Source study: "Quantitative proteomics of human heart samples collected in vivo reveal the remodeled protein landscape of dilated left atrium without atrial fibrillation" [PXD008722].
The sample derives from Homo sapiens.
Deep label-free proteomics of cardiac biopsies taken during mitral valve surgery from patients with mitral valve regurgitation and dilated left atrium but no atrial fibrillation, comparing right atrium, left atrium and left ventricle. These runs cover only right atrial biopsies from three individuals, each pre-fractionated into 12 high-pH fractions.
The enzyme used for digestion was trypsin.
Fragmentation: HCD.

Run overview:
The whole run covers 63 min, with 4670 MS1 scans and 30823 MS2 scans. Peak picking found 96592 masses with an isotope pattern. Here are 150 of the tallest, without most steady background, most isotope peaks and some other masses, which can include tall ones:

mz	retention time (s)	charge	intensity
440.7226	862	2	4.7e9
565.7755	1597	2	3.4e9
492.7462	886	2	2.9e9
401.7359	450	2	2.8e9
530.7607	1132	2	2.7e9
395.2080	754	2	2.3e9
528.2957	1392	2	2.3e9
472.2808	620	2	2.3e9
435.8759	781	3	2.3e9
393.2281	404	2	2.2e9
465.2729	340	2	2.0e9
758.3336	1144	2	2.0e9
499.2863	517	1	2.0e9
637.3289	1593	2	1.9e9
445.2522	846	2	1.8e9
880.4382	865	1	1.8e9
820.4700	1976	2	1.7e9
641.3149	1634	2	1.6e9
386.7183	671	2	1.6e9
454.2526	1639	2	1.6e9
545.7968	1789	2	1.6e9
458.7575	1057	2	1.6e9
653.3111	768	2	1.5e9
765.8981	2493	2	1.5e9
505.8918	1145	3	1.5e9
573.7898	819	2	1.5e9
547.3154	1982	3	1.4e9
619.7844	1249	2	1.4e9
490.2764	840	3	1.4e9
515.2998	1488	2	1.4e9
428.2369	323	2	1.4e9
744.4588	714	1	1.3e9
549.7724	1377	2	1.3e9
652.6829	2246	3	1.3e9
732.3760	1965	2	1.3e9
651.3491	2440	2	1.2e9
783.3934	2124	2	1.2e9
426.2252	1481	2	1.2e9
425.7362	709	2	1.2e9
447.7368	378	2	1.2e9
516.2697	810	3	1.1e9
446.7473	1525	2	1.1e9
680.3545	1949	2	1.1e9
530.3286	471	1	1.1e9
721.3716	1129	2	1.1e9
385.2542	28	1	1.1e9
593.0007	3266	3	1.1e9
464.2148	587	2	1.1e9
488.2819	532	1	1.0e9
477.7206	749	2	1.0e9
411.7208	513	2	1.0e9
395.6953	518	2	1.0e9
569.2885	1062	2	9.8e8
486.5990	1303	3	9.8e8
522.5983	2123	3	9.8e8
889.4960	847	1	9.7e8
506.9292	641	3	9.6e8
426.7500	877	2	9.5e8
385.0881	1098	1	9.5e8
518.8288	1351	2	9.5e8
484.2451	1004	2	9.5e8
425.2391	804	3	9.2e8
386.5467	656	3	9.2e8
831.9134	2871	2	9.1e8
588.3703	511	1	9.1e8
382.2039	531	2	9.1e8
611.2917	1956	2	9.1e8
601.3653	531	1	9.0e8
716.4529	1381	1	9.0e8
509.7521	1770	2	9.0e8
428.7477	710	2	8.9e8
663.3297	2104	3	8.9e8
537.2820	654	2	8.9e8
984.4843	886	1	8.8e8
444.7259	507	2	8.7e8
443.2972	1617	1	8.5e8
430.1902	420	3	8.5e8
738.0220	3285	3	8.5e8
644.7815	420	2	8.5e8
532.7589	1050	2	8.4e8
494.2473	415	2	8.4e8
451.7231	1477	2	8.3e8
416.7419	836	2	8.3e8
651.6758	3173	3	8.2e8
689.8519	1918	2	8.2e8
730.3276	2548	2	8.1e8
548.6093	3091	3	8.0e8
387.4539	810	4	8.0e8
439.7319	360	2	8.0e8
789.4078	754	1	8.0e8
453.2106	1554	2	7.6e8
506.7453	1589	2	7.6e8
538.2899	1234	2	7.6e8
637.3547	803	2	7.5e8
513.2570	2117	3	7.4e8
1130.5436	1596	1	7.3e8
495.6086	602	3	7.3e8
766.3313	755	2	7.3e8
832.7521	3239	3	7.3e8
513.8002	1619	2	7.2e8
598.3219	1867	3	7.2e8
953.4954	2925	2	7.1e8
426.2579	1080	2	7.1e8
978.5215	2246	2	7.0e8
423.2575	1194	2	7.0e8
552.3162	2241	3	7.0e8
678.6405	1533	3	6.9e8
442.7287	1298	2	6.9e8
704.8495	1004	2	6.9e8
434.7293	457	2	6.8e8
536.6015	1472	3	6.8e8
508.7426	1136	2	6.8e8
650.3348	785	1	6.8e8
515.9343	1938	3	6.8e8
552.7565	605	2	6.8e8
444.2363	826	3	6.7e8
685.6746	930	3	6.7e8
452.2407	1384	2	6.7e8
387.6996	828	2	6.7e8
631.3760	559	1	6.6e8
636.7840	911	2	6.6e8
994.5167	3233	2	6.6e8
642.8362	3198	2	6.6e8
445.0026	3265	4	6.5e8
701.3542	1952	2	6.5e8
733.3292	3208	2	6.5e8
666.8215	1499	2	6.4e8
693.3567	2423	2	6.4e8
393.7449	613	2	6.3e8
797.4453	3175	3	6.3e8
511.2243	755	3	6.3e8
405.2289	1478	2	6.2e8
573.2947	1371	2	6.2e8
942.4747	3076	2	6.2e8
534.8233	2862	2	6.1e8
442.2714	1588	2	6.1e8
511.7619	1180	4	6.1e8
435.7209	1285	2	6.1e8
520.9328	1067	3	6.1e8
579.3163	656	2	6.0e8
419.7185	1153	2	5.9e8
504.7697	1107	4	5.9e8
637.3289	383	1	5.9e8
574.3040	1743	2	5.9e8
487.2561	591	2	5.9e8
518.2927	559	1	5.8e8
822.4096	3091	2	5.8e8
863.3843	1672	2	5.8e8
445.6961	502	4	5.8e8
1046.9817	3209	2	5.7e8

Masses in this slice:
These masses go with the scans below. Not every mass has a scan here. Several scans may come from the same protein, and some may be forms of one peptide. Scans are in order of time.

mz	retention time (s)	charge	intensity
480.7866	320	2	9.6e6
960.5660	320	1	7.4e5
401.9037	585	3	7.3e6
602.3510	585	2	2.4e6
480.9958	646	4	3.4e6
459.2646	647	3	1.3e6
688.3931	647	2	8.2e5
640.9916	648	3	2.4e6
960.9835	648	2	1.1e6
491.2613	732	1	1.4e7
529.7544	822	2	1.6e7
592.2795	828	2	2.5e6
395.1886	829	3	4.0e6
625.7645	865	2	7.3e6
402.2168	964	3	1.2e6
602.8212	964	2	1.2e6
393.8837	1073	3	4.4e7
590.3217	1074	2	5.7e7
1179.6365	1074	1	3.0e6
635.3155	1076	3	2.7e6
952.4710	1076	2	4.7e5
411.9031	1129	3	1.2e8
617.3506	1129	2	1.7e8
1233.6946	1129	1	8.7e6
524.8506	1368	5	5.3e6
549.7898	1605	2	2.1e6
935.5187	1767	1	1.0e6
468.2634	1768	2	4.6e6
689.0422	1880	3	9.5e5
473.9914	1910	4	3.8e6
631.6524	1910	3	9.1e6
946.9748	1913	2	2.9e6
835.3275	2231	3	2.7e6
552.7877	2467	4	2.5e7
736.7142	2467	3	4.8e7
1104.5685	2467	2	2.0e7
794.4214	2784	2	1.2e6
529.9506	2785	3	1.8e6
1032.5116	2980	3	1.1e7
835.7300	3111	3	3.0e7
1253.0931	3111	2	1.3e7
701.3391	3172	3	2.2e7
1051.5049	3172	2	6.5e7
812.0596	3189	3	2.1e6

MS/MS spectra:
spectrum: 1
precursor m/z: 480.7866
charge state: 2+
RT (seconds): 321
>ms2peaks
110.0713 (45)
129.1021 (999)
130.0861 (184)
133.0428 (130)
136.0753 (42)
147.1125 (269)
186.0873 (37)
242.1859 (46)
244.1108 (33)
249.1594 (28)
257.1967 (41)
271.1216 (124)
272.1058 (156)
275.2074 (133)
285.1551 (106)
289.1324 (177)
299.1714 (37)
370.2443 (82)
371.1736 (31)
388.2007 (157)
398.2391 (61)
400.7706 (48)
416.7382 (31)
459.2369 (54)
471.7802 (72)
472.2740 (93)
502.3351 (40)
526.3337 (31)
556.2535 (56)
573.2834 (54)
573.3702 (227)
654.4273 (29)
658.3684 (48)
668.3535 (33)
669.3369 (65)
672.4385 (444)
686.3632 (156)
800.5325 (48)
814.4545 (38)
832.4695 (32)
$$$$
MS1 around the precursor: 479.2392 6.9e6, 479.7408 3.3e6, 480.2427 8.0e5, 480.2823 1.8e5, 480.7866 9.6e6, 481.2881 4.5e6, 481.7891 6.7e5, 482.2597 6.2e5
Shortlist:
  C[Carbamidomethyl]KVANIKK (99%)
Ions assigned:
129.10: y1-H2O
130.09: y1-NH3
133.04: a1
147.11: y1
186.09: internal AN
242.19: internal IK
257.20: y2-H2O
271.12: b2-H2O
272.11: b2-NH3
275.21: y2
285.16: internal VAN
289.13: b2
299.17: internal ANI
371.17: b3-NH3
388.20: b3
398.24: internal VANI
400.77: y7++
459.24: b4
471.78: parent-H2O++
472.27: parent-NH3++
502.34: y4
556.25: b5-NH3
573.28: b5
573.37: y5
658.37: a6
668.35: b6-H2O
669.34: b6-NH3
672.44: y6
686.36: b6
800.53: y7
814.45: b7

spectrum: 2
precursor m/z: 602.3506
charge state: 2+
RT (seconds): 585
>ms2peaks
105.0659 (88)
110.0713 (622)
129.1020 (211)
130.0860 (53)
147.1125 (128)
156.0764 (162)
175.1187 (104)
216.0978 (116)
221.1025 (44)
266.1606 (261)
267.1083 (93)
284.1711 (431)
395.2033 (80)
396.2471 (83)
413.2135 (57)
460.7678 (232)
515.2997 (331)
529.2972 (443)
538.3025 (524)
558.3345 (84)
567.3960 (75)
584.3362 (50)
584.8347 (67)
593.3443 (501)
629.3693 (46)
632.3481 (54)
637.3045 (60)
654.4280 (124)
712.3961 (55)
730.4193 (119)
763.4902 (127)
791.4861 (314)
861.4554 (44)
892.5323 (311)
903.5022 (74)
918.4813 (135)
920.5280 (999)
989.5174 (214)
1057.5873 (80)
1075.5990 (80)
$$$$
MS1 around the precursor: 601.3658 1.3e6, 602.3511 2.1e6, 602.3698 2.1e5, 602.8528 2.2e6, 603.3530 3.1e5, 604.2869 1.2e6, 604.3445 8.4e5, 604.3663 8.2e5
Shortlist:
  RLLALSHEHK (99%)
Ions assigned:
110.07: Imm-H
129.10: y1-H2O
130.09: y1-NH3
147.11: y1
266.16: y2-H2O
267.11: internal HE
284.17: y2
395.20: y3-H2O
396.25: b7++
413.21: y3
460.77: b8++
515.30: y9-H2O++
529.30: b9++
567.40: b5
593.34: parent-H2O++
637.30: y5
654.43: b6
763.49: a7
791.49: b7
892.53: a8
903.50: b8-NH3
920.53: b8
1057.59: b9

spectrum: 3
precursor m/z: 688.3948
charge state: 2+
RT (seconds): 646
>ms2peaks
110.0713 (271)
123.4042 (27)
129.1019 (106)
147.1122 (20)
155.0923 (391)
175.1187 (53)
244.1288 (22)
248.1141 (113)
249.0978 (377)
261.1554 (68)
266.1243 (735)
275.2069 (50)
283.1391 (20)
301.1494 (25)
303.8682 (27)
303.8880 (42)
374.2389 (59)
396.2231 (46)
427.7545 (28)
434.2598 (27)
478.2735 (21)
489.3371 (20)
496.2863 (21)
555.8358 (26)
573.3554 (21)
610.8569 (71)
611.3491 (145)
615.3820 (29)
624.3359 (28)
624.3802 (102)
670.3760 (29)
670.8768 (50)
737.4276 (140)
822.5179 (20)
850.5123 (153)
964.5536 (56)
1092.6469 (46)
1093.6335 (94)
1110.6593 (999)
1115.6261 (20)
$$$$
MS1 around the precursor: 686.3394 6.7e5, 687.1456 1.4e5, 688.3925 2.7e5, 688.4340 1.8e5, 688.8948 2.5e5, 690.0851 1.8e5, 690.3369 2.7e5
Shortlist:
  HQPGGGKVQIINK (90%)
Ions assigned:
110.07: Imm-H
129.10: y1-H2O
147.11: y1
244.13: y2-NH3
248.11: b2-H2O
249.10: b2-NH3
261.16: y2
266.12: b2
283.14: internal QPG
374.24: y3
496.29: internal PGGGKV
555.84: y11++
611.35: y12-NH3++
615.38: y5
1093.63: y11-NH3
1110.66: y11
1115.63: b11

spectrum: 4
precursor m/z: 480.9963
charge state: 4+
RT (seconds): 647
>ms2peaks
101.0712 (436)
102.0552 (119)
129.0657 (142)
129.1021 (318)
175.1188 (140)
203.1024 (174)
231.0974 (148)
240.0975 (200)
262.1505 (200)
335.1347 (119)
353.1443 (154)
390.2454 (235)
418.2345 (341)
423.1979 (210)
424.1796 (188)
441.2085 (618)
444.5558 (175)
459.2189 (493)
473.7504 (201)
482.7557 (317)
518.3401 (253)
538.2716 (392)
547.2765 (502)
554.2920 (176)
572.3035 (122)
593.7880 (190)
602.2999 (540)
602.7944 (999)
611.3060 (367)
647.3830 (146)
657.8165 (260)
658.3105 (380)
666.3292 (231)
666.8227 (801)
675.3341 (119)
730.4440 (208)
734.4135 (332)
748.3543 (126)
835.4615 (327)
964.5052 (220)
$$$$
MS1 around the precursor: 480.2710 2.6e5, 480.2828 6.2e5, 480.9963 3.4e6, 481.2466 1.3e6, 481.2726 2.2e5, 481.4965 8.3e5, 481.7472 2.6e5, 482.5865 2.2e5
Shortlist:
  QATSALQQEETSEKKSR (99%)
Ions assigned:
101.07: a1
102.06: Imm-E
175.12: y1
203.10: internal ET-CO
231.10: internal ET
262.15: y2
390.25: y3
418.23: y7++
441.21: b5-H2O
459.22: b5
473.75: y8-H2O++
482.76: y8++
518.34: y4
538.27: y9-H2O++
547.28: y9++
554.29: b6-H2O
572.30: b6
602.30: y10-H2O++
602.79: y10-NH3++
611.31: y10++
647.38: y5
666.33: y11-H2O++
666.82: y11-NH3++
675.33: y11++
734.41: y6
835.46: y7
964.51: y8

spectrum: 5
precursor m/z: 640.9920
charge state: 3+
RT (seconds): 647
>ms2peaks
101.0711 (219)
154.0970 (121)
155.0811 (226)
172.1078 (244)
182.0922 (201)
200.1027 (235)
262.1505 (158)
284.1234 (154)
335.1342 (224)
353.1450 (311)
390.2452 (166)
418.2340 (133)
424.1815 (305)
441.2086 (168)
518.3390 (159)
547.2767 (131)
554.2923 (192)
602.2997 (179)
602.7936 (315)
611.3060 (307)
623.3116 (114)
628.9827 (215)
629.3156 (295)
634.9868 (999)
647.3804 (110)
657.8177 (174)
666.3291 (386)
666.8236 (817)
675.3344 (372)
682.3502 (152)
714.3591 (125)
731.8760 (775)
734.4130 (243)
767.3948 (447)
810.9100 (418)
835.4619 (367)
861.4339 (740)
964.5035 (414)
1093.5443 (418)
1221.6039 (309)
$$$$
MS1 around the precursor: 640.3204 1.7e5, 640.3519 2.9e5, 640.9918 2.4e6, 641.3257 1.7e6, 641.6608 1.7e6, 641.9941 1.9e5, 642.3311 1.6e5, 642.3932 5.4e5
Same neutral mass as scan 4, in a different charge state and at about the same time. Recurring here: scan 4's y5, y6, y7, y7++, y8, y9++, y10++ and y11++.
Shortlist:
  QATSALQQEETSEKKSR (99%)
Ions assigned:
101.07: a1
172.11: a2
182.09: b2-H2O
200.10: b2
262.15: y2
284.12: b3-NH3
390.25: y3
418.23: y7++
441.21: b5-H2O
518.34: y4
547.28: y9++
554.29: b6-H2O
602.30: y10-H2O++
602.79: y10-NH3++
611.31: y10++
634.99: parent-H2O+++
647.38: y5
666.33: y11-H2O++
666.82: y11-NH3++
675.33: y11++
682.35: b7-H2O
731.88: y12++
734.41: y6
767.39: y13++
810.91: y14++
835.46: y7
861.43: y15++
964.50: y8
1093.54: y9
1221.60: y10

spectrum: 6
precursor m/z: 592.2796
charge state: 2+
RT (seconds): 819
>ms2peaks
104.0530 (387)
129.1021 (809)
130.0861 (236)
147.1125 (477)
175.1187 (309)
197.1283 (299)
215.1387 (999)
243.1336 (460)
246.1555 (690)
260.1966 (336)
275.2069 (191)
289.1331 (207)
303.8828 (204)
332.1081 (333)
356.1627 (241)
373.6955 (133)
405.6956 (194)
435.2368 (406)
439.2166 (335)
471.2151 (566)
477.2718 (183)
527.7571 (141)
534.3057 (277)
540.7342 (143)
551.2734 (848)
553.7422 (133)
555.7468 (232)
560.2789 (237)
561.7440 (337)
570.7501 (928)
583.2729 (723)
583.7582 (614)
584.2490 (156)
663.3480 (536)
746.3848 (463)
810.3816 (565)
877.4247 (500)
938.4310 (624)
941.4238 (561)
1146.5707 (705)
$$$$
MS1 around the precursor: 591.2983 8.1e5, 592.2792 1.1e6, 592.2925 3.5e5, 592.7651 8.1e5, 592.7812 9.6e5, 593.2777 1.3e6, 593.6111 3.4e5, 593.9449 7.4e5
Shortlist:
  ELMM[Oxidation]EVC[Carbamidomethyl]KK (99%)
Ions assigned:
104.05: Imm-M
129.10: y1-H2O
130.09: y1-NH3
147.11: y1
215.14: a2
243.13: b2
275.21: y2
289.13: internal C[Carbamidomethyl]K
356.16: b3-H2O
373.70: y6-CH4SO++
405.70: y6++
435.24: y3
439.22: y7-CH4SO++
471.22: y7++
527.76: y8++
534.31: y4
560.28: parent-CH4SO++
583.27: parent-H2O++
663.35: y5
746.38: y6-CH4SO
810.38: y6
877.42: y7-CH4SO
941.42: y7

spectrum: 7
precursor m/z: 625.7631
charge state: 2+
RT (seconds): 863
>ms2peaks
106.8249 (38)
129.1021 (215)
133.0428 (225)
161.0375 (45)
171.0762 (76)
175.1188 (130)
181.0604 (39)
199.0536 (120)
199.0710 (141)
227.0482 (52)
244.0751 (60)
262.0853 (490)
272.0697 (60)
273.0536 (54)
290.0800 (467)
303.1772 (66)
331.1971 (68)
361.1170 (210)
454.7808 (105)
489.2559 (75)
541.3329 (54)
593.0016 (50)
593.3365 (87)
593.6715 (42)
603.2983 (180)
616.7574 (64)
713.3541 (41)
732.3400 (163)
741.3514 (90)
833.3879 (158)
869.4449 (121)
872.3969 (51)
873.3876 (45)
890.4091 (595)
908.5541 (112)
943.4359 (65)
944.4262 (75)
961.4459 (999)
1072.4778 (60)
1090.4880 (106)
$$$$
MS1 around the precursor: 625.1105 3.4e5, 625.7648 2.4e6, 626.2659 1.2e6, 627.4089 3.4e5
Shortlist:
  C[Carbamidomethyl]EAGTENWQR (99%)
Ions assigned:
133.04: a1
175.12: y1
262.09: a2
272.07: b2-H2O
290.08: b2
303.18: y2
361.12: b3
489.26: y3
603.30: y4
616.76: parent-H2O++
732.34: y5
833.39: y6
872.40: y7-H2O
873.39: y7-NH3
890.41: y7
943.44: y8-H2O
944.43: y8-NH3
961.45: y8
1072.48: y9-H2O
1090.49: y9

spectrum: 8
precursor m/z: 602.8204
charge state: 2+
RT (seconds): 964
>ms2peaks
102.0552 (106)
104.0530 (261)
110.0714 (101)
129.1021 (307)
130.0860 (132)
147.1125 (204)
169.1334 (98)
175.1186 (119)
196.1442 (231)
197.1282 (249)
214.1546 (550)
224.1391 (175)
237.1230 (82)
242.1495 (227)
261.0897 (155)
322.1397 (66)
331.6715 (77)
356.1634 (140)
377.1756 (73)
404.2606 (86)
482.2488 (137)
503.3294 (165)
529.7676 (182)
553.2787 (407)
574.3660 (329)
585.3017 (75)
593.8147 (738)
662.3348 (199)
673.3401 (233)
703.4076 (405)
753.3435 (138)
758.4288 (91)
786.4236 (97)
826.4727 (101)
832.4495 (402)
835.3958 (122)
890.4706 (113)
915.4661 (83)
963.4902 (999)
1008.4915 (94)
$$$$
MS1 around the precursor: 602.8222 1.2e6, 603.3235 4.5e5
Shortlist:
  QIMEEAVTRK (99%)
Ions assigned:
102.06: Imm-E
104.05: Imm-M
129.10: y1-H2O
130.09: y1-NH3
147.11: y1
214.15: a2
224.14: b2-H2O
242.15: b2
261.09: internal ME
356.16: b3-NH3
404.26: y3
482.25: y8++
503.33: y4
529.77: b9++
574.37: y5
593.81: parent-H2O++
703.41: y6
832.45: y7
963.49: y8

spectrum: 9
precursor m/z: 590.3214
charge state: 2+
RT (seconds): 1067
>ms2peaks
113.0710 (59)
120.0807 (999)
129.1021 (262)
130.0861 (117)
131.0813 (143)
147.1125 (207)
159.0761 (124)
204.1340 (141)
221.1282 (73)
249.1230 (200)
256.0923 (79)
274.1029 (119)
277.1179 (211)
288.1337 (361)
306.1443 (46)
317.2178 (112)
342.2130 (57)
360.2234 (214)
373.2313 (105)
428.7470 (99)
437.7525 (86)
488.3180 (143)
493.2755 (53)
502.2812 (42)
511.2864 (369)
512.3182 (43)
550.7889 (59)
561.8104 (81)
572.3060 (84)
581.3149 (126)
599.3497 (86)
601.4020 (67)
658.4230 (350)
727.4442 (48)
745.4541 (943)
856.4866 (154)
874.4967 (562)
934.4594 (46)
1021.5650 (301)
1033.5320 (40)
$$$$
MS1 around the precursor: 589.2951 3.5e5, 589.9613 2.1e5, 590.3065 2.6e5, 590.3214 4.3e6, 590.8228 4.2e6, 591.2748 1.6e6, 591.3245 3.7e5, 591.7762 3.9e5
Shortlist:
  GTFESGLKGGVK (99%)
Ions assigned:
120.08: Imm-F
129.10: y1-H2O
130.09: y1-NH3
131.08: a2
147.11: y1
159.08: b2
221.13: internal TF-CO
249.12: internal TF
256.09: internal ESG-H2O
274.10: internal ESG
277.12: internal FE
288.13: b3-H2O
306.14: b3
342.21: y4-H2O
360.22: y4
373.23: y8++
428.75: y9-H2O++
437.75: y9++
488.32: y5
502.28: y10-H2O++
511.29: y10++
561.81: y11++
581.31: parent-H2O++
601.40: y6
658.42: y7
727.44: y8-H2O
745.45: y8
856.49: y9-H2O
874.50: y9
934.46: b10
1021.57: y10
1033.53: b11

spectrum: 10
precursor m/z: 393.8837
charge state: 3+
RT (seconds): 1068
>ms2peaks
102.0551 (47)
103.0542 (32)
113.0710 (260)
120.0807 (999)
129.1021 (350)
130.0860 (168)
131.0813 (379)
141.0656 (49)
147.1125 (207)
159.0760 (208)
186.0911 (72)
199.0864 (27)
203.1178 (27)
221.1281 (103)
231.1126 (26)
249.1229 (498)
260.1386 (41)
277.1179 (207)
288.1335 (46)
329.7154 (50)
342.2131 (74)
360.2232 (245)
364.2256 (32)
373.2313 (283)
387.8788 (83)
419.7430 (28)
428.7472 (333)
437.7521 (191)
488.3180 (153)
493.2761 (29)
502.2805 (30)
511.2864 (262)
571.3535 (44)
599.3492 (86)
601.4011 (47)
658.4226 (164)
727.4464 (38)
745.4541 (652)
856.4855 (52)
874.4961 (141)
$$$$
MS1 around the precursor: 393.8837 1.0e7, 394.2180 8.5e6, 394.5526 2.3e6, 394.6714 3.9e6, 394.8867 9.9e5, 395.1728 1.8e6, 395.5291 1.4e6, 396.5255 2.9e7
The same neutral mass as scan 9, at another charge and at about the same time. Shared peaks include that scan's y5, y6, y7, y8, y8++, y9, y9++ and y10++.
Shortlist:
  GTFESGLKGGVK (99%)
Ions assigned:
102.06: Imm-E
120.08: Imm-F
129.10: y1-H2O
130.09: y1-NH3
131.08: a2
141.07: b2-H2O
147.11: y1
159.08: b2
221.13: internal TF-CO
231.11: internal TF-H2O
249.12: internal TF
277.12: internal FE
288.13: b3-H2O
329.72: y7++
342.21: y4-H2O
360.22: y4
364.23: y8-H2O++
373.23: y8++
387.88: parent-H2O+++
428.75: y9-H2O++
437.75: y9++
488.32: y5
502.28: y10-H2O++
511.29: y10++
601.40: y6
658.42: y7
727.45: y8-H2O
745.45: y8
856.49: y9-H2O
874.50: y9

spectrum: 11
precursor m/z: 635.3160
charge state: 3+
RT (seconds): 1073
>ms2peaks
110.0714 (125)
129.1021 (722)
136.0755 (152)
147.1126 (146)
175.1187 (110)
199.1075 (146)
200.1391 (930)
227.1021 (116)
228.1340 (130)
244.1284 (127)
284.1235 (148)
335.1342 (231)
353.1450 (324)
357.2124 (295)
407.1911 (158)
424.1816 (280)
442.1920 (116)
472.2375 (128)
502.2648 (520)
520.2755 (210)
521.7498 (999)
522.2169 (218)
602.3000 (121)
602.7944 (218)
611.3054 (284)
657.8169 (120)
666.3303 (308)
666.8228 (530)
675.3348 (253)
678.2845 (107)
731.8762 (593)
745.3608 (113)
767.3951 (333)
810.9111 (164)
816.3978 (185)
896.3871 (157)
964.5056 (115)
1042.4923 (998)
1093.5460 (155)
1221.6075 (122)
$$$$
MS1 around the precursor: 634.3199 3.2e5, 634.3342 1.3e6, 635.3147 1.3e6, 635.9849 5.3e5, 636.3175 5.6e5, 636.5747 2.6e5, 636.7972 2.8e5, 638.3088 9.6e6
Against scan 5, the neutral mass is about 17.03 Da lighter. Shared peaks include that scan's y8, y9, y10, y10++, y11++, y12++, y13++ and y14++.
Shortlist:
  [Gln->pyro-Glu]-QATSALQQEETSEKKSR (99%)
Ions assigned:
175.12: y1
284.12: b3
353.15: b4-H2O
424.18: b5-H2O
442.19: b5
602.30: y10-H2O++
602.79: y10-NH3++
611.31: y10++
666.33: y11-H2O++
666.82: y11-NH3++
675.33: y11++
731.88: y12++
767.40: y13++
810.91: y14++
964.51: y8
1093.55: y9
1221.61: y10

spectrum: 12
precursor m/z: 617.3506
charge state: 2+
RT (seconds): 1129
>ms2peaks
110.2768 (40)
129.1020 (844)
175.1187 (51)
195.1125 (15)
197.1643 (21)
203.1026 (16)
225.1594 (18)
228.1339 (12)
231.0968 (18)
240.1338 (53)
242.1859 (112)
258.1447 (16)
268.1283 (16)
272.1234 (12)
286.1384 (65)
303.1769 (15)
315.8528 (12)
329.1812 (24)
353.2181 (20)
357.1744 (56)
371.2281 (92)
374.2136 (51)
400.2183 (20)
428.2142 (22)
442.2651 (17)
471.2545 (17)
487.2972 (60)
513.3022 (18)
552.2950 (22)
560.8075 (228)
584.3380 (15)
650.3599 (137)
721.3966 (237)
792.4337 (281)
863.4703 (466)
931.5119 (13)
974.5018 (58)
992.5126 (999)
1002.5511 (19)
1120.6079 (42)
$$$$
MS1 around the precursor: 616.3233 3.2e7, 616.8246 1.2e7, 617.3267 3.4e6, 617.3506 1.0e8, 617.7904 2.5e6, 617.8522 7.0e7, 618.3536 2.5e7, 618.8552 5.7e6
Shortlist:
  IKEAAAYIAQR (99%)
Ions assigned:
175.12: y1
225.16: b2-NH3
240.13: internal KE-H2O
242.19: b2
258.14: internal KE
272.12: internal EAA
303.18: y2
329.18: internal KEA
353.22: b3-H2O
371.23: b3
374.21: y3
400.22: internal KEAA
442.27: b4
487.30: y4
513.30: b5
552.30: y10-NH3++
560.81: y10++
584.34: b6
650.36: y5
721.40: y6
792.43: y7
863.47: y8
974.50: y9-H2O
992.51: y9
1120.61: y10

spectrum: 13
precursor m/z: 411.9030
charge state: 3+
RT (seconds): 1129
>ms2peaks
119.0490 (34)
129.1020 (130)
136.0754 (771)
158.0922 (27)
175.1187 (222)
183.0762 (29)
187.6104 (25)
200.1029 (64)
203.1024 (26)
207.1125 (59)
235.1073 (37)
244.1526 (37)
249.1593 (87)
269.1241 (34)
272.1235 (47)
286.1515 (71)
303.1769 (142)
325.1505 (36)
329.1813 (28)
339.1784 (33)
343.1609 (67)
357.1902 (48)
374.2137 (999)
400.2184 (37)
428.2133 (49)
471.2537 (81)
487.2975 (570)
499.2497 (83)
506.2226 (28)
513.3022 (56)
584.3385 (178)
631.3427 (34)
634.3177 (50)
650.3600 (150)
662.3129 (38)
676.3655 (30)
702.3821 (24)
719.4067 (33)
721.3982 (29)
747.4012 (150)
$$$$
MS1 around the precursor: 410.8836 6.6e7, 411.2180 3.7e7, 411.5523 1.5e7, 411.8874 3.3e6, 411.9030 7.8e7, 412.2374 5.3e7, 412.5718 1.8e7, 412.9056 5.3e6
The same neutral mass as scan 12, in a different charge state and at about the same time. The peaks in common include that scan's b5, b6, y1, y2, y3, y4, y5 and y6.
Shortlist:
  IKEAAAYIAQR (98%)
Ions assigned:
136.08: Imm-Y
158.09: y1-NH3
175.12: y1
187.61: y3++
200.10: internal AQ
207.11: internal AY-CO
235.11: internal AY
244.15: y4++
272.12: internal EAA
286.15: y2-NH3
303.18: y2
329.18: internal KEA
343.16: internal EAAA
357.19: y3-NH3
374.21: y3
400.22: internal KEAA
487.30: y4
513.30: b5
584.34: b6
650.36: y5
719.41: a7
721.40: y6
747.40: b7

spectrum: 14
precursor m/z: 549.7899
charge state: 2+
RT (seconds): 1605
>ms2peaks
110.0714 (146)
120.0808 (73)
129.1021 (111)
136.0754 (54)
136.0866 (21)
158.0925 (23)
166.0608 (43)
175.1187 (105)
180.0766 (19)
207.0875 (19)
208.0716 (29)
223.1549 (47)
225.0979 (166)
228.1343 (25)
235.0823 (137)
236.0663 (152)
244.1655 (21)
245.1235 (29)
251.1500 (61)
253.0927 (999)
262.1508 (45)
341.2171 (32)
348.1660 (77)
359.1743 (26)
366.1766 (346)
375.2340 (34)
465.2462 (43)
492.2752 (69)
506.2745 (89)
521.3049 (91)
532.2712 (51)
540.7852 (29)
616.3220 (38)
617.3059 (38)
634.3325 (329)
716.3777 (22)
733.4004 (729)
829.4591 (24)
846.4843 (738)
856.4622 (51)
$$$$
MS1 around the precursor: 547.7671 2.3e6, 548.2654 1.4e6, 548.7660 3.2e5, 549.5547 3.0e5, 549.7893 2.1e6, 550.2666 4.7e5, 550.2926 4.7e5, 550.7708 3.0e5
Shortlist:
  DHLVQMLSR (99%)
Ions assigned:
110.07: Imm-H
158.09: y1-NH3
175.12: y1
223.15: internal HL-CO
225.10: a2
228.13: internal VQ
235.08: b2-H2O
245.12: y2-NH3
251.15: internal HL
253.09: b2
262.15: y2
341.22: internal LVQ
348.17: b3-H2O
359.17: internal VQM
366.18: b3
375.23: y3
465.25: b4
492.28: y8++
506.27: y4
540.79: parent-H2O++
616.32: y5-H2O
617.31: y5-NH3
634.33: y5
716.38: y6-NH3
733.40: y6
829.46: y7-NH3
846.48: y7

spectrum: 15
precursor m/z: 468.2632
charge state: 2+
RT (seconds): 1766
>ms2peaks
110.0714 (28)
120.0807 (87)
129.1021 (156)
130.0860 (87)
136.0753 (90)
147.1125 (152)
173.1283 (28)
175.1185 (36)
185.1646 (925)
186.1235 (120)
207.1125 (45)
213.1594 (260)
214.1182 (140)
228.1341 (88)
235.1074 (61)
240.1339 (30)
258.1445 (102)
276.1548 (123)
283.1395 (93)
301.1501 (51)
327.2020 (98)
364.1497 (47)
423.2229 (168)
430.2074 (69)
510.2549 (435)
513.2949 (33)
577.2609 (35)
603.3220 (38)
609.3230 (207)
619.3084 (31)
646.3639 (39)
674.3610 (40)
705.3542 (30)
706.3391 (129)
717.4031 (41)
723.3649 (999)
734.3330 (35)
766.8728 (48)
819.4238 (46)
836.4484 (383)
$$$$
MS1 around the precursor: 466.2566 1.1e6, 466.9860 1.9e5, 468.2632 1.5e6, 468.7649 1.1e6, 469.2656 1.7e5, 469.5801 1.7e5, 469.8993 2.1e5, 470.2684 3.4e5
Shortlist:
  VLNVSFEK (99%)
Ions assigned:
120.08: Imm-F
129.10: y1-H2O
130.09: y1-NH3
147.11: y1
185.16: a2
186.12: internal NV-CO
207.11: internal SF-CO
213.16: b2
214.12: internal NV
228.13: internal LN
235.11: internal SF
258.14: y2-H2O
276.15: y2
283.14: internal NVS-H2O
301.15: internal NVS
327.20: b3
364.15: internal SFE
423.22: y3
510.25: y4
609.32: y5
705.35: y6-H2O
706.34: y6-NH3
723.36: y6
819.42: y7-NH3
836.45: y7

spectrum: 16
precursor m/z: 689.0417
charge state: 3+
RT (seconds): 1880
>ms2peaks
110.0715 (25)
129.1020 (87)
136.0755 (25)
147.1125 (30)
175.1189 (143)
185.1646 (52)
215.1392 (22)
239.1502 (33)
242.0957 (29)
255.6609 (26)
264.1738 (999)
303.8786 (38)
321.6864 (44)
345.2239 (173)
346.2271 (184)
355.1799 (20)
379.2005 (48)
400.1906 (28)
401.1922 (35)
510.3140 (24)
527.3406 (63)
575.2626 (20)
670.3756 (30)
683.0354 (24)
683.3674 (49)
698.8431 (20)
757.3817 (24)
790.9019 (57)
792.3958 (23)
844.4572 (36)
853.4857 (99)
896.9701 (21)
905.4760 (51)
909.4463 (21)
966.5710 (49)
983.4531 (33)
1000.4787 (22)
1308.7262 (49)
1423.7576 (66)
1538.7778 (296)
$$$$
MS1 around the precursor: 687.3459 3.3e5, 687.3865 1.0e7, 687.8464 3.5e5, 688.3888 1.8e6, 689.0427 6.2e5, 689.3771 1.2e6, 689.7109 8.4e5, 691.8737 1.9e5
Shortlist:
  VRILANGEIVQDDDPRVR (99%)
Ions assigned:
175.12: y1
239.15: b2-NH3
255.66: y4-NH3++
264.17: y4++
321.69: y5++
379.20: y6++
510.31: y4-NH3
527.34: y4
683.04: parent-H2O+++
683.37: parent-NH3+++
792.40: y14++
853.49: b8
896.97: y16-NH3++
905.48: y16++
966.57: b9
983.45: y8-NH3
1000.48: y8
1308.73: b12
1423.76: b13
1538.78: b14

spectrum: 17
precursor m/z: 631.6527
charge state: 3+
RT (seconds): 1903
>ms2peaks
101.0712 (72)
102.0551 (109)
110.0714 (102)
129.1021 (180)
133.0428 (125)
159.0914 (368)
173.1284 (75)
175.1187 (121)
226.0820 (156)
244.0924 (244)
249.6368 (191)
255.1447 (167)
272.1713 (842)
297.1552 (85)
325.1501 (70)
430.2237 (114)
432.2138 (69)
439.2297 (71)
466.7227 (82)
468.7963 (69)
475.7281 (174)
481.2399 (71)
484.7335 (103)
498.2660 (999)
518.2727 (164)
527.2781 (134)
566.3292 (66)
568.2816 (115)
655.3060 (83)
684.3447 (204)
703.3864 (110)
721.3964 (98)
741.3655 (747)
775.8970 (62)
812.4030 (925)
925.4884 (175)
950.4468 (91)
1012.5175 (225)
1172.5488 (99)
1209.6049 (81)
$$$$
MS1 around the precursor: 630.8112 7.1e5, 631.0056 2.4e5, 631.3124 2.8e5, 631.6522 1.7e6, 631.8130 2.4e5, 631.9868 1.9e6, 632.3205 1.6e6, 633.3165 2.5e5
Shortlist:
  ENVKLHC[Carbamidomethyl]SIAGWPEPR (99%)
Ions assigned:
102.06: a1
110.07: Imm-H
133.04: Imm-C(cam)
159.09: Imm-W
175.12: y1
226.08: b2-H2O
244.09: b2
249.64: y4++
255.14: y2-NH3
272.17: y2
325.15: b3-H2O
432.21: b7-H2O++
475.73: b8-H2O++
481.24: y4-NH3
484.73: b8++
498.27: y4
566.33: b5-H2O
568.28: b10-NH3++
655.31: y11++
684.34: y5
703.39: b6-H2O
721.40: b6
741.37: y6
775.90: y13++
812.40: y7
925.49: y8
950.45: b8-H2O
1012.52: y9
1172.55: y10
1209.60: b11

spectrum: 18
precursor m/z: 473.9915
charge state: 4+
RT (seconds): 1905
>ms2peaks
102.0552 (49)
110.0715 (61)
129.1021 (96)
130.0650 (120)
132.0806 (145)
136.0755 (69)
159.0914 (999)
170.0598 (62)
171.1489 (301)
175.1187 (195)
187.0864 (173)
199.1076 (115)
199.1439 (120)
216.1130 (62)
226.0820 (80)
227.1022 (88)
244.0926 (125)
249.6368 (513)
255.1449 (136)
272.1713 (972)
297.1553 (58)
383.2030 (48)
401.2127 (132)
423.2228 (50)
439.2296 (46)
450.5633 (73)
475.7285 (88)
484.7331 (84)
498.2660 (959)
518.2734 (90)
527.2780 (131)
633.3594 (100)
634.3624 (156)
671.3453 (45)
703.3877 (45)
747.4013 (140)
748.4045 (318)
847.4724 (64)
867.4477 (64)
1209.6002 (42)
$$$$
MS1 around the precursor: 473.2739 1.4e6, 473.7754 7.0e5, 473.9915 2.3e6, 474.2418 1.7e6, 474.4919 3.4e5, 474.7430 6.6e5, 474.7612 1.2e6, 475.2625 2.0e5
Same neutral mass as scan 17, in a different charge state and at about the same time. Shared peaks include that scan's b2, b8++, b11, y1, y2, y4 and y4++.
Shortlist:
  ENVKLHC[Carbamidomethyl]SIAGWPEPR (90%)
Ions assigned:
102.06: a1
110.07: Imm-H
159.09: Imm-W
175.12: y1
199.11: internal PE-CO
226.08: b2-H2O
227.10: internal PE
244.09: b2
249.64: y4++
255.14: y2-NH3
272.17: y2
383.20: y3-H2O
401.21: y3
475.73: b8-H2O++
484.73: b8++
498.27: y4
703.39: b6-H2O
1209.60: b11

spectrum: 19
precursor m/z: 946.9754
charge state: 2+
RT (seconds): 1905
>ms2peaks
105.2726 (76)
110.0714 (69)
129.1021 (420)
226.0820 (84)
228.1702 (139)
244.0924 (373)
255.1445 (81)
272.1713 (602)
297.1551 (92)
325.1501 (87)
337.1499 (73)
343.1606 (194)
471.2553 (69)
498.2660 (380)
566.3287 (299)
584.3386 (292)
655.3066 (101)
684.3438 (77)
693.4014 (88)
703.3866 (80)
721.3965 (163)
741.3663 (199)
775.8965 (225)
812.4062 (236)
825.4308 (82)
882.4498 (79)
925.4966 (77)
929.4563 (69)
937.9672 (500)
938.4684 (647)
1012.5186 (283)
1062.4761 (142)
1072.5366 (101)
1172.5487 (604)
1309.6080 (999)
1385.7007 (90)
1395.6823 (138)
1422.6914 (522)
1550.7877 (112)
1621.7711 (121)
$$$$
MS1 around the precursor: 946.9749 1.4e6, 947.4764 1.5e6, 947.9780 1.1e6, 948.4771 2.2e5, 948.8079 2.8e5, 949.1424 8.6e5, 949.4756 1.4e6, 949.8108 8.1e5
Same neutral mass as scan 17, in a different charge state and at about the same time. The peaks in common include that scan's y4, y5, y6, y7, y9, y10, y11++ and y13++.
Shortlist:
  ENVKLHC[Carbamidomethyl]SIAGWPEPR (99%)
Ions assigned:
110.07: Imm-H
226.08: b2-H2O
228.17: internal VK
244.09: b2
255.14: y2-NH3
272.17: y2
325.15: b3-H2O
343.16: b3
471.26: b4
498.27: y4
566.33: b5-H2O
584.34: b5
655.31: y11++
684.34: y5
693.40: a6
703.39: b6-H2O
721.40: b6
741.37: y6
775.90: y13++
812.41: y7
825.43: y14++
882.45: y15++
937.97: parent-H2O++
938.47: parent-NH3++
1012.52: y9
1172.55: y10
1309.61: y11
1395.68: b12
1422.69: y12
1550.79: y13
1621.77: b14

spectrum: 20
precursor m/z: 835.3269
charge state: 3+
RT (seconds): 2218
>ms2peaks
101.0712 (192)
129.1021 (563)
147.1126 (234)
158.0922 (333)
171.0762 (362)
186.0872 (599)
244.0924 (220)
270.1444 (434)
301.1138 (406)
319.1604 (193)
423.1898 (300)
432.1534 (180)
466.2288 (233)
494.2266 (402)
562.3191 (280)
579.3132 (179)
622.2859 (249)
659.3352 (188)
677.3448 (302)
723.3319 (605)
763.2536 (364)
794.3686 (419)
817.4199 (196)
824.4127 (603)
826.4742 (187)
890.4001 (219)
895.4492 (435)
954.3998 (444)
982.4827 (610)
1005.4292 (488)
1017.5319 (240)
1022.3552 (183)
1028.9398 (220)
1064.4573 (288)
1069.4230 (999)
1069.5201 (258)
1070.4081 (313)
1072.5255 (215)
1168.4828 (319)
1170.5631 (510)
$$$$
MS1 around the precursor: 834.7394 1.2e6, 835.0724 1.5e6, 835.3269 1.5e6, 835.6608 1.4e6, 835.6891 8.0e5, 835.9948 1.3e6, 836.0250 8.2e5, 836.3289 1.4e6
Shortlist:
  NADMSEDMQQDAVDC[Carbamidomethyl]ATQAM[Oxidation]EK (99%)
Ions assigned:
101.07: Imm-Q
129.10: y1-H2O
147.11: y1
158.09: a2
186.09: b2
244.09: internal QD
301.11: b3
423.19: y3
432.15: b4
494.23: y4
622.29: y5
659.34: y6-CH4SO
723.33: y6
763.25: b7
794.37: y7
890.40: y8-CH4SO
954.40: y8
1005.43: y9-CH4SO
1022.36: b9
1069.42: y9

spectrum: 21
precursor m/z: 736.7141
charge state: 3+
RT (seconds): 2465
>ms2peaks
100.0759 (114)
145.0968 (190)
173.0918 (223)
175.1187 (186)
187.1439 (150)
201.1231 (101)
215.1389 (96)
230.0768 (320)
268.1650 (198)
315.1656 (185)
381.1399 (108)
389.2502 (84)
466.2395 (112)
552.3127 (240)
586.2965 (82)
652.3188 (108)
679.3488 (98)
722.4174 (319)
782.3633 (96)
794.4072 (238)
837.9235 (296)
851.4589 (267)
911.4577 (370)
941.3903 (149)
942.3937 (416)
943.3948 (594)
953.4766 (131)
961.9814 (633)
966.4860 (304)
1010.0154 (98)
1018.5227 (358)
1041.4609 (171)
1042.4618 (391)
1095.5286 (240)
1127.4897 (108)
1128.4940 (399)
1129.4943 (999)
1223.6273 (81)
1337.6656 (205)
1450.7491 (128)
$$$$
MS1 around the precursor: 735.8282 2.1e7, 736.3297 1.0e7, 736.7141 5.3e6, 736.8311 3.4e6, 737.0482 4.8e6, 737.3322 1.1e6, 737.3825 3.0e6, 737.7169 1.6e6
Shortlist:
  ATLTFSHLNKEDEGLYTIR (99%)
Ions assigned:
145.10: a2
173.09: b2
175.12: y1
187.14: internal TL-CO
215.14: internal TL
268.17: b3-H2O
389.25: y3
552.31: y4
679.35: y17+++
722.42: y6
794.41: y13++
837.92: y14++
851.46: y7
911.46: y15++
953.48: y16-NH3++
961.98: y16++
966.49: y8
1010.02: y17-NH3++
1018.52: y17++
1095.53: y9
1223.63: y10
1337.67: y11
1450.75: y12

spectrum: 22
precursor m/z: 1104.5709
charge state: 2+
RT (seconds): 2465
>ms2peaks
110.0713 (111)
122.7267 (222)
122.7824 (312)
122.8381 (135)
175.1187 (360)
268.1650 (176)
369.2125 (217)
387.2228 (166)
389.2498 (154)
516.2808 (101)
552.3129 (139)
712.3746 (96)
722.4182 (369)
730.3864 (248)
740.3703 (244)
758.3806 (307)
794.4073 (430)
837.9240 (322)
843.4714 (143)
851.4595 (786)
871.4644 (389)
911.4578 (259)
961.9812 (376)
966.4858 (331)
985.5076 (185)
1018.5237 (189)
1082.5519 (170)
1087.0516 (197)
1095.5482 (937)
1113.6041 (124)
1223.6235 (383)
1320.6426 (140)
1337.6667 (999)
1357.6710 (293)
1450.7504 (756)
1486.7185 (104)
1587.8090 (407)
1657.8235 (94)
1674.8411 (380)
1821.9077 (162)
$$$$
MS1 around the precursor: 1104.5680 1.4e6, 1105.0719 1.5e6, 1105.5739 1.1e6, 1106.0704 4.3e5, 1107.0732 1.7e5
The same neutral mass as scan 21, at another charge and at about the same time. The peaks in common include that scan's y10, y11, y12, y13++, y14++, y15++, y16++ and y17++.
Shortlist:
  ATLTFSHLNKEDEGLYTIR (99%)
Ions assigned:
110.07: Imm-H
175.12: y1
268.17: b3-H2O
369.21: b4-H2O
387.22: b4
389.25: y3
516.28: b5-H2O
552.31: y4
722.42: y6
730.39: a7
740.37: b7-H2O
758.38: b7
794.41: y13++
837.92: y14++
843.47: a8
851.46: y7
871.46: b8
911.46: y15++
961.98: y16++
966.49: y8
985.51: b9
1018.52: y17++
1113.60: b10
1223.62: y10
1320.64: y11-NH3
1337.67: y11
1357.67: b12
1450.75: y12
1486.72: b13
1587.81: y13
1657.82: y14-NH3
1674.84: y14
1821.91: y15

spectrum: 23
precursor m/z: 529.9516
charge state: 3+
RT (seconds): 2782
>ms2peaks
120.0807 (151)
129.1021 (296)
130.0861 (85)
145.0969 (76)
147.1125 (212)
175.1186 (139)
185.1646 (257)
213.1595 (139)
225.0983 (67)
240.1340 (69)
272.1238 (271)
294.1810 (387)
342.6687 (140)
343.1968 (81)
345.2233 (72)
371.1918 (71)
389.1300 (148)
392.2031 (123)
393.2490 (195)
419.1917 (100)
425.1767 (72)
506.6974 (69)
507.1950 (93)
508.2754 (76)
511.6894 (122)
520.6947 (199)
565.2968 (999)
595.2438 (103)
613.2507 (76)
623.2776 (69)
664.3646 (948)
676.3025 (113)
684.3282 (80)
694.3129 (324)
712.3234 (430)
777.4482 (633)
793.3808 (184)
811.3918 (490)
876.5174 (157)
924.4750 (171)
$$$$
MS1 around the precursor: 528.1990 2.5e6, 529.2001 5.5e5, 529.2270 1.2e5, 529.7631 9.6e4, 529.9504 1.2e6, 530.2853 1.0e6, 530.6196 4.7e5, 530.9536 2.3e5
Shortlist:
  ATN[Deamidated]HSTVVLVGDVFK (95%)
Ions assigned:
120.08: Imm-F
129.10: y1-H2O
130.09: y1-NH3
145.10: a2
147.11: y1
185.16: internal VL-CO
213.16: internal VL
225.10: internal HS
272.12: internal VGD
294.18: y2
371.19: internal VGDV
393.25: y3
419.19: internal GDVF
425.18: b4
508.28: y4
565.30: y5
595.24: b6-H2O
613.25: b6
664.36: y6
684.33: a7
694.31: b7-H2O
712.32: b7
777.45: y7
793.38: b8-H2O
811.39: b8
876.52: y8
924.48: b9

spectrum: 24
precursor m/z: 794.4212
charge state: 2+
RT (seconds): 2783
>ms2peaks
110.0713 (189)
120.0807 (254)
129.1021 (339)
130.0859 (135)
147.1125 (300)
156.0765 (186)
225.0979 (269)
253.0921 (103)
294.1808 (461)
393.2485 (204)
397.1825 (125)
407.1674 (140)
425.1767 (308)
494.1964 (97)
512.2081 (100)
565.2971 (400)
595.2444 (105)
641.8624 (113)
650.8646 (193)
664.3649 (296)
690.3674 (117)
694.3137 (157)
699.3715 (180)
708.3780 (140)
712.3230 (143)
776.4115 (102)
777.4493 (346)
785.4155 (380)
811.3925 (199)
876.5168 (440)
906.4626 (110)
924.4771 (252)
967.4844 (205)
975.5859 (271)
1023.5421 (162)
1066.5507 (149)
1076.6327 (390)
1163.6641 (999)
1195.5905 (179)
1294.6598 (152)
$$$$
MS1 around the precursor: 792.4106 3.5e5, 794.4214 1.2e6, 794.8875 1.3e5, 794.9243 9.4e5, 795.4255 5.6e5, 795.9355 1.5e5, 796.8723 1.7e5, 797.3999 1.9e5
Same neutral mass as scan 23, in a different charge state and at about the same time. Recurring here: scan 23's b9, y1, y2, y3, y5, y6, y7 and y8.
Shortlist:
  ATN[Deamidated]HSTVVLVGDVFK (99%)
Ions assigned:
110.07: Imm-H
120.08: Imm-F
129.10: y1-H2O
130.09: y1-NH3
147.11: y1
225.10: internal HS
253.09: internal N[Deamidated]H
294.18: y2
393.25: y3
397.18: a4
407.17: b4-H2O
425.18: b4
494.20: b5-H2O
512.21: b5
565.30: y5
595.24: b6-H2O
641.86: y12-H2O++
650.86: y12++
664.36: y6
694.31: b7-H2O
699.37: y13-H2O++
708.38: y13++
712.32: b7
777.45: y7
785.42: parent-H2O++
811.39: b8
876.52: y8
906.46: b9-H2O
924.48: b9
975.59: y9
1023.54: b10
1076.63: y10
1163.66: y11
1195.59: b12
1294.66: b13

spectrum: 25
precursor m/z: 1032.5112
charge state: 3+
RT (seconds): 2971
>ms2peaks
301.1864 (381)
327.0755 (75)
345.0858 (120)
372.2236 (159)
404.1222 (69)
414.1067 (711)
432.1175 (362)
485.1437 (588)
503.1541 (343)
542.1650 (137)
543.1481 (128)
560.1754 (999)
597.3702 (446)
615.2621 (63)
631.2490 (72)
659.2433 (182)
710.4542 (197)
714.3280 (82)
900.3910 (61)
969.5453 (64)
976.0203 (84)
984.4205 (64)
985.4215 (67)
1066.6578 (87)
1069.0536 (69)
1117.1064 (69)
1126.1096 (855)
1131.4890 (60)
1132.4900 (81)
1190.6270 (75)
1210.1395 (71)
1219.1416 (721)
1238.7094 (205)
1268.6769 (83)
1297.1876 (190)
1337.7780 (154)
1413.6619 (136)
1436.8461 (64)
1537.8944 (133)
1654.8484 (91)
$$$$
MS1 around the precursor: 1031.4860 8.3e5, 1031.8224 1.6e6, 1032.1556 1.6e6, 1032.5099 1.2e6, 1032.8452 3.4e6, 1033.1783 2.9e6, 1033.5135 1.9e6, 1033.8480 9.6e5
Shortlist:
  C[Pyro-carbamidomethyl]SNSAGVGEPSEATEVTVVGDKLDIPKAPGK (70%)
Ions assigned:
301.19: y3
327.08: b3-H2O
345.09: b3
372.22: y4
404.12: a4
414.11: b4-H2O
432.12: b4
485.14: b5-H2O
503.15: b5
542.17: b6-H2O
543.15: b6-NH3
560.18: b6
597.37: y6
615.26: internal PSEATE
631.25: a7
659.24: b7
710.45: y7
969.55: y19++
1066.66: y10
1117.11: y22-H2O++
1126.11: y22++
1190.63: y23++
1210.14: y24-H2O++
1219.14: y24++
1238.71: y12
1268.68: y25++
1297.19: y26++
1337.78: y13
1436.85: y14
1537.89: y15

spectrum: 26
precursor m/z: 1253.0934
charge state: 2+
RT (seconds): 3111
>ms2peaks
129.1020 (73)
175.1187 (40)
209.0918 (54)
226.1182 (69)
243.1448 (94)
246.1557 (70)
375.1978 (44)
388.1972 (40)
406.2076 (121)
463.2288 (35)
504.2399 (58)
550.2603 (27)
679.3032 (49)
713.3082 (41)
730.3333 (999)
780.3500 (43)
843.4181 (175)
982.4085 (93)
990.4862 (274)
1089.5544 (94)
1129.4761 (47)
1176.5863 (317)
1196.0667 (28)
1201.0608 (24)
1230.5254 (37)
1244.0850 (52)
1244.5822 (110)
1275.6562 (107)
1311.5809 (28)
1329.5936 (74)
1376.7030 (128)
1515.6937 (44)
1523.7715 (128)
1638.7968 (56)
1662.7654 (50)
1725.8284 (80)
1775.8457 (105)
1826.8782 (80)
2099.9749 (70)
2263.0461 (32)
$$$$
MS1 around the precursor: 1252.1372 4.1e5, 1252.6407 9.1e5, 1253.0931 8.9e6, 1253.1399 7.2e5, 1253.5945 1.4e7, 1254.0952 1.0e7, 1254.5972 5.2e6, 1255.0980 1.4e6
Shortlist:
  NKYGSETSDFTVSVFIPEEEAR (99%)
Ions assigned:
175.12: y1
226.12: b2-NH3
243.14: b2
246.16: y2
375.20: y3
388.20: b3-H2O
406.21: b3
463.23: b4
504.24: y4
550.26: b5
679.30: b6
713.31: y6-NH3
730.33: y6
780.35: b7
843.42: y7
982.41: b9
990.49: y8
1089.55: y9
1129.48: b10
1176.59: y10
1196.07: y21++
1230.53: b11
1244.09: parent-H2O++
1244.58: parent-NH3++
1275.66: y11
1311.58: b12-H2O
1329.59: b12
1376.70: y12
1515.69: b14
1523.77: y13
1638.80: y14
1662.77: b15
1725.83: y15
1775.85: b16
1826.88: y16
2099.97: y19
2263.05: y20

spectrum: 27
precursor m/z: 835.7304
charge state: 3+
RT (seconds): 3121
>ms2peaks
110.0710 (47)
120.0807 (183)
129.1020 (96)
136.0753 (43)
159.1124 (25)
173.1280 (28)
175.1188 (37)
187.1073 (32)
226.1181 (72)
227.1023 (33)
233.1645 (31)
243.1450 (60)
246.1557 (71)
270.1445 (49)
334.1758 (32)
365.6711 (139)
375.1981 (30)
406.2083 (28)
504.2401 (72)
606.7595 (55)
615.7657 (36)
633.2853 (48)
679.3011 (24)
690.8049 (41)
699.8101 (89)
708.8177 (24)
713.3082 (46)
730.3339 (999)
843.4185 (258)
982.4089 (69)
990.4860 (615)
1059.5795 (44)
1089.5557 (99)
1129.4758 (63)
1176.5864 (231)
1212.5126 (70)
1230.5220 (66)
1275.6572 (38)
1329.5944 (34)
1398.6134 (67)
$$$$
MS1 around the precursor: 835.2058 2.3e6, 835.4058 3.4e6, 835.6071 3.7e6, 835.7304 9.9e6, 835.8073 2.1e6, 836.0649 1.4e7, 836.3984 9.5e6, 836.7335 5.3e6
Same neutral mass as scan 26, in a different charge state and at about the same time. Recurring here: that scan's y3, y4, y6, y7, y8, y9, y10 and y11.
Shortlist:
  NKYGSETSDFTVSVFIPEEEAR (99%)
Ions assigned:
120.08: Imm-F
136.08: Imm-Y
159.11: internal VS-CO
175.12: y1
187.11: internal VS
226.12: b2-NH3
227.10: internal PE
243.15: b2
246.16: y2
334.18: internal SVF
365.67: y6++
375.20: y3
406.21: b3
504.24: y4
606.76: b11-H2O++
615.77: b11++
633.29: y5
679.30: b6
699.81: b13-H2O++
708.82: b13++
713.31: y6-NH3
730.33: y6
843.42: y7
982.41: b9
990.49: y8
1089.56: y9
1129.48: b10
1176.59: y10
1212.51: b11-H2O
1230.52: b11
1275.66: y11
1329.59: b12
1398.61: b13-H2O

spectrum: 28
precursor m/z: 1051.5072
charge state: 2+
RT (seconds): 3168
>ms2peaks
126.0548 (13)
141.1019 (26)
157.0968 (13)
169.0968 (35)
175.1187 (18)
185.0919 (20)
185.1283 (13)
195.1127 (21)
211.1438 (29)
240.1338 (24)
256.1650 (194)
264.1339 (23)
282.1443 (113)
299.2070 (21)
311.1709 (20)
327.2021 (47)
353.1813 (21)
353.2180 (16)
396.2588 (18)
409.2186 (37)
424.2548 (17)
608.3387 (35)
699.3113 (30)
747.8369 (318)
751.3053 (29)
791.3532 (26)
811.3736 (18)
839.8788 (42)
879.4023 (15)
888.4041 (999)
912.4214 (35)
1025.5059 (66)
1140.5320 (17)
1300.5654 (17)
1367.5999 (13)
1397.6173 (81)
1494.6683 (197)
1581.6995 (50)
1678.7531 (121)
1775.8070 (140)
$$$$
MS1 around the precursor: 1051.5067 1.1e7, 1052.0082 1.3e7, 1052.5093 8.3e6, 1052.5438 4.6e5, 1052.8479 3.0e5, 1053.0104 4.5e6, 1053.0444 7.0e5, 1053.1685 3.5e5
Shortlist:
  AAIAPPSPPC[Carbamidomethyl]DITC[Carbamidomethyl]LESFR (99%)
Ions assigned:
141.10: internal AP-CO
157.10: internal PS-CO
169.10: internal AP
175.12: y1
185.09: internal PS
185.13: internal AI
195.11: internal PP
256.17: b3
264.13: internal PPS-H2O
282.14: internal PPS
299.21: a4
327.20: b4
353.18: internal APPS
353.22: internal AIAP
396.26: a5
409.22: y3
424.25: b5
608.34: b7
699.31: y11++
747.84: y12++
791.35: y13++
811.37: y6
839.88: y14++
879.40: y15-H2O++
888.40: y15++
912.42: y7
1025.51: y8
1140.53: y9
1300.57: y10
1397.62: y11
1494.67: y12
1581.70: y13
1678.75: y14
1775.81: y15

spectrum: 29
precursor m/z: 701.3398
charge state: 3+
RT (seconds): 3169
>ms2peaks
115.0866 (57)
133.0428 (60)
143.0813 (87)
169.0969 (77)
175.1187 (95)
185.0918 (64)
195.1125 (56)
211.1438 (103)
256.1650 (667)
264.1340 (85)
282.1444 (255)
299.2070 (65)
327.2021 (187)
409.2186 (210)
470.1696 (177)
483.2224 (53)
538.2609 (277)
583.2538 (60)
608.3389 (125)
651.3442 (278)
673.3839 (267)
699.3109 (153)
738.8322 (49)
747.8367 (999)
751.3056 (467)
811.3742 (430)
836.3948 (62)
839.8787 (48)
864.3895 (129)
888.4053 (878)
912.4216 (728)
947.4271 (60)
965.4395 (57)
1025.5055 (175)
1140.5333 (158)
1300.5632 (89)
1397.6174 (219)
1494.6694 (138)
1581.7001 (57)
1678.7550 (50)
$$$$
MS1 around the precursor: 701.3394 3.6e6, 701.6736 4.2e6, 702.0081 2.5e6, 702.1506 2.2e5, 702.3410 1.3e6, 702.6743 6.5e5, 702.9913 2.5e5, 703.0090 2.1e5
Same neutral mass as scan 28, in a different charge state and at about the same time. The peaks in common include scan 28's y11, y11++, y12, y12++, y13, y14, y14++ and y15++.
Shortlist:
  AAIAPPSPPC[Carbamidomethyl]DITC[Carbamidomethyl]LESFR (99%)
Ions assigned:
115.09: a2
133.04: Imm-C(cam)
143.08: b2
169.10: internal AP
175.12: y1
185.09: internal PS
195.11: internal PP
256.17: b3
264.13: internal PPS-H2O
282.14: internal PPS
299.21: a4
327.20: b4
409.22: y3
470.17: internal PPC[Carbamidomethyl]D
538.26: y4
583.25: internal PPC[Carbamidomethyl]DI
608.34: b7
651.34: y5
699.31: y11++
738.83: y12-H2O++
747.84: y12++
811.37: y6
839.88: y14++
888.41: y15++
912.42: y7
1025.51: y8
1140.53: y9
1300.56: y10
1397.62: y11
1494.67: y12
1581.70: y13
1678.76: y14

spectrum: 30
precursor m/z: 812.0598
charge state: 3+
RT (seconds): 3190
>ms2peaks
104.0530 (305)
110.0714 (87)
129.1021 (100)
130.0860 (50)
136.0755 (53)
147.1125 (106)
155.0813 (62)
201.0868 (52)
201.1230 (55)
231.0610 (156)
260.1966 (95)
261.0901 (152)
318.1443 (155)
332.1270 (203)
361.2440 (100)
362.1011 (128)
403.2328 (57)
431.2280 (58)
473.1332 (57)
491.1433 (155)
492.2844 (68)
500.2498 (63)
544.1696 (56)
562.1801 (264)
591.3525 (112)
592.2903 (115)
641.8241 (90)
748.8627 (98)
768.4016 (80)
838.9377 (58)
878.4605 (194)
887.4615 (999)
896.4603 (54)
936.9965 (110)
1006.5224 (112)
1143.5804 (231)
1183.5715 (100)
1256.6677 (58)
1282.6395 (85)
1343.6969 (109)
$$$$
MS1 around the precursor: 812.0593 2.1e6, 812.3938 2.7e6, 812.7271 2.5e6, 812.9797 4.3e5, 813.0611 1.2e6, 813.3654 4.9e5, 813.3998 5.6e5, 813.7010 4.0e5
Shortlist:
  DDMEAVPGYLSLHQTADVMTLK (99%)
Ions assigned:
104.05: Imm-M
110.07: Imm-H
129.10: y1-H2O
130.09: y1-NH3
136.08: Imm-Y
147.11: y1
155.08: internal PG
201.09: internal EA
201.12: internal LS
231.06: b2
260.20: y2
261.09: internal ME
318.14: internal PGY
332.13: internal MEA
361.24: y3
362.10: b3
431.23: internal PGYL
473.13: b4-H2O
491.14: b4
492.28: y4
544.17: b5-H2O
562.18: b5
591.35: y5
838.94: y15++
878.46: y8
887.46: y16++
937.00: y17++
1006.52: y9
1143.58: y10
1256.67: y11
1343.70: y12

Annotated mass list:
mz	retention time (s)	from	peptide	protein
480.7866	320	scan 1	C[Carbamidomethyl]KVANIKK	MYOM1
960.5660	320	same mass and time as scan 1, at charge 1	C[Carbamidomethyl]KVANIKK	MYOM1
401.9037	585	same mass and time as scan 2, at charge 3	RLLALSHEHK	MYOM1
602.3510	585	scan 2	RLLALSHEHK	MYOM1
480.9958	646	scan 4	QATSALQQEETSEKKSR	MYOM1
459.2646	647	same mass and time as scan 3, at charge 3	HQPGGGKVQIINK	MAPT
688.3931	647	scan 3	HQPGGGKVQIINK	MAPT
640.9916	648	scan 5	QATSALQQEETSEKKSR	MYOM1
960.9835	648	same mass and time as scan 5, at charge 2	QATSALQQEETSEKKSR	MYOM1
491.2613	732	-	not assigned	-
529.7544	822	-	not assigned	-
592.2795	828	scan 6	ELMM[Oxidation]EVC[Carbamidomethyl]KK	MYOM1
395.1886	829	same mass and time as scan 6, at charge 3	ELMM[Oxidation]EVC[Carbamidomethyl]KK	MYOM1
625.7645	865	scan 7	C[Carbamidomethyl]EAGTENWQR	MYOM1
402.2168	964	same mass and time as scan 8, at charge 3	QIMEEAVTRK	SGSM1 (or a close relative)
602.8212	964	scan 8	QIMEEAVTRK	SGSM1 (or a close relative)
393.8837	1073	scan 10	GTFESGLKGGVK	SUCLA2
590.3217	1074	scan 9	GTFESGLKGGVK	SUCLA2
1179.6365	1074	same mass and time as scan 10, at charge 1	GTFESGLKGGVK	SUCLA2
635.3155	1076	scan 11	[Gln->pyro-Glu]-QATSALQQEETSEKKSR	MYOM1
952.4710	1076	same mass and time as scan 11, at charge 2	[Gln->pyro-Glu]-QATSALQQEETSEKKSR	MYOM1
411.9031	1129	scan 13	IKEAAAYIAQR	MYOM1
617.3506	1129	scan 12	IKEAAAYIAQR	MYOM1
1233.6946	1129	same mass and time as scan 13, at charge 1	IKEAAAYIAQR	MYOM1
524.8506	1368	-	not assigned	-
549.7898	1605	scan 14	DHLVQMLSR	NLRX1
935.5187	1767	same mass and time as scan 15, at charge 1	VLNVSFEK	PPP1R3A
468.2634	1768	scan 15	VLNVSFEK	PPP1R3A
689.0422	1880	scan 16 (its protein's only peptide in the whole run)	VRILANGEIVQDDDPRVR	FAM241B (rests on one peptide)
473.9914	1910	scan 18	ENVKLHC[Carbamidomethyl]SIAGWPEPR	MYOM1
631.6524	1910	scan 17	ENVKLHC[Carbamidomethyl]SIAGWPEPR	MYOM1
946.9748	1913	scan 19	ENVKLHC[Carbamidomethyl]SIAGWPEPR	MYOM1
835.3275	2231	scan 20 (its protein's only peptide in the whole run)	NADMSEDMQQDAVDC[Carbamidomethyl]ATQAM[Oxidation]EK	DYNLL2 (rests on one peptide)
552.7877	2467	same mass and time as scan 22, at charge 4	ATLTFSHLNKEDEGLYTIR	MYOM1
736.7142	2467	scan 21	ATLTFSHLNKEDEGLYTIR	MYOM1
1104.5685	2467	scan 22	ATLTFSHLNKEDEGLYTIR	MYOM1
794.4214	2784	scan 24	ATN[Deamidated]HSTVVLVGDVFK	MYOM1
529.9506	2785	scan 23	ATN[Deamidated]HSTVVLVGDVFK	MYOM1
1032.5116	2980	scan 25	C[Pyro-carbamidomethyl]SNSAGVGEPSEATEVTVVGDKLDIPKAPGK (uncertain)	MYOM1, if the peptide is right
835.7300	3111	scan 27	NKYGSETSDFTVSVFIPEEEAR	MYOM1
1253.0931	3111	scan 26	NKYGSETSDFTVSVFIPEEEAR	MYOM1
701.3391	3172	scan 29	AAIAPPSPPC[Carbamidomethyl]DITC[Carbamidomethyl]LESFR	a variant or close relative of MYOM1
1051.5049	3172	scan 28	AAIAPPSPPC[Carbamidomethyl]DITC[Carbamidomethyl]LESFR	a variant or close relative of MYOM1
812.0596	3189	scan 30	DDMEAVPGYLSLHQTADVMTLK	SGSM1

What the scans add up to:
- Scans 1, 2, 4, 5, 6, 7, 11, 12, 13, 17, 18, 19, 21, 22, 23, 24, 26, 27, 28 and 29: 11 peptides of Myomesin-1 (MYOM1, P52179) or of its close relatives. Scan 25 may belong here too.
- Scans 8 and 30: 2 peptides of Small G protein signaling modulator 1 (SGSM1, Q2NKQ1). These scans cover residues 24-33 and 269-290 of its 1148 residues. 1 of the peptides could also come from a close relative.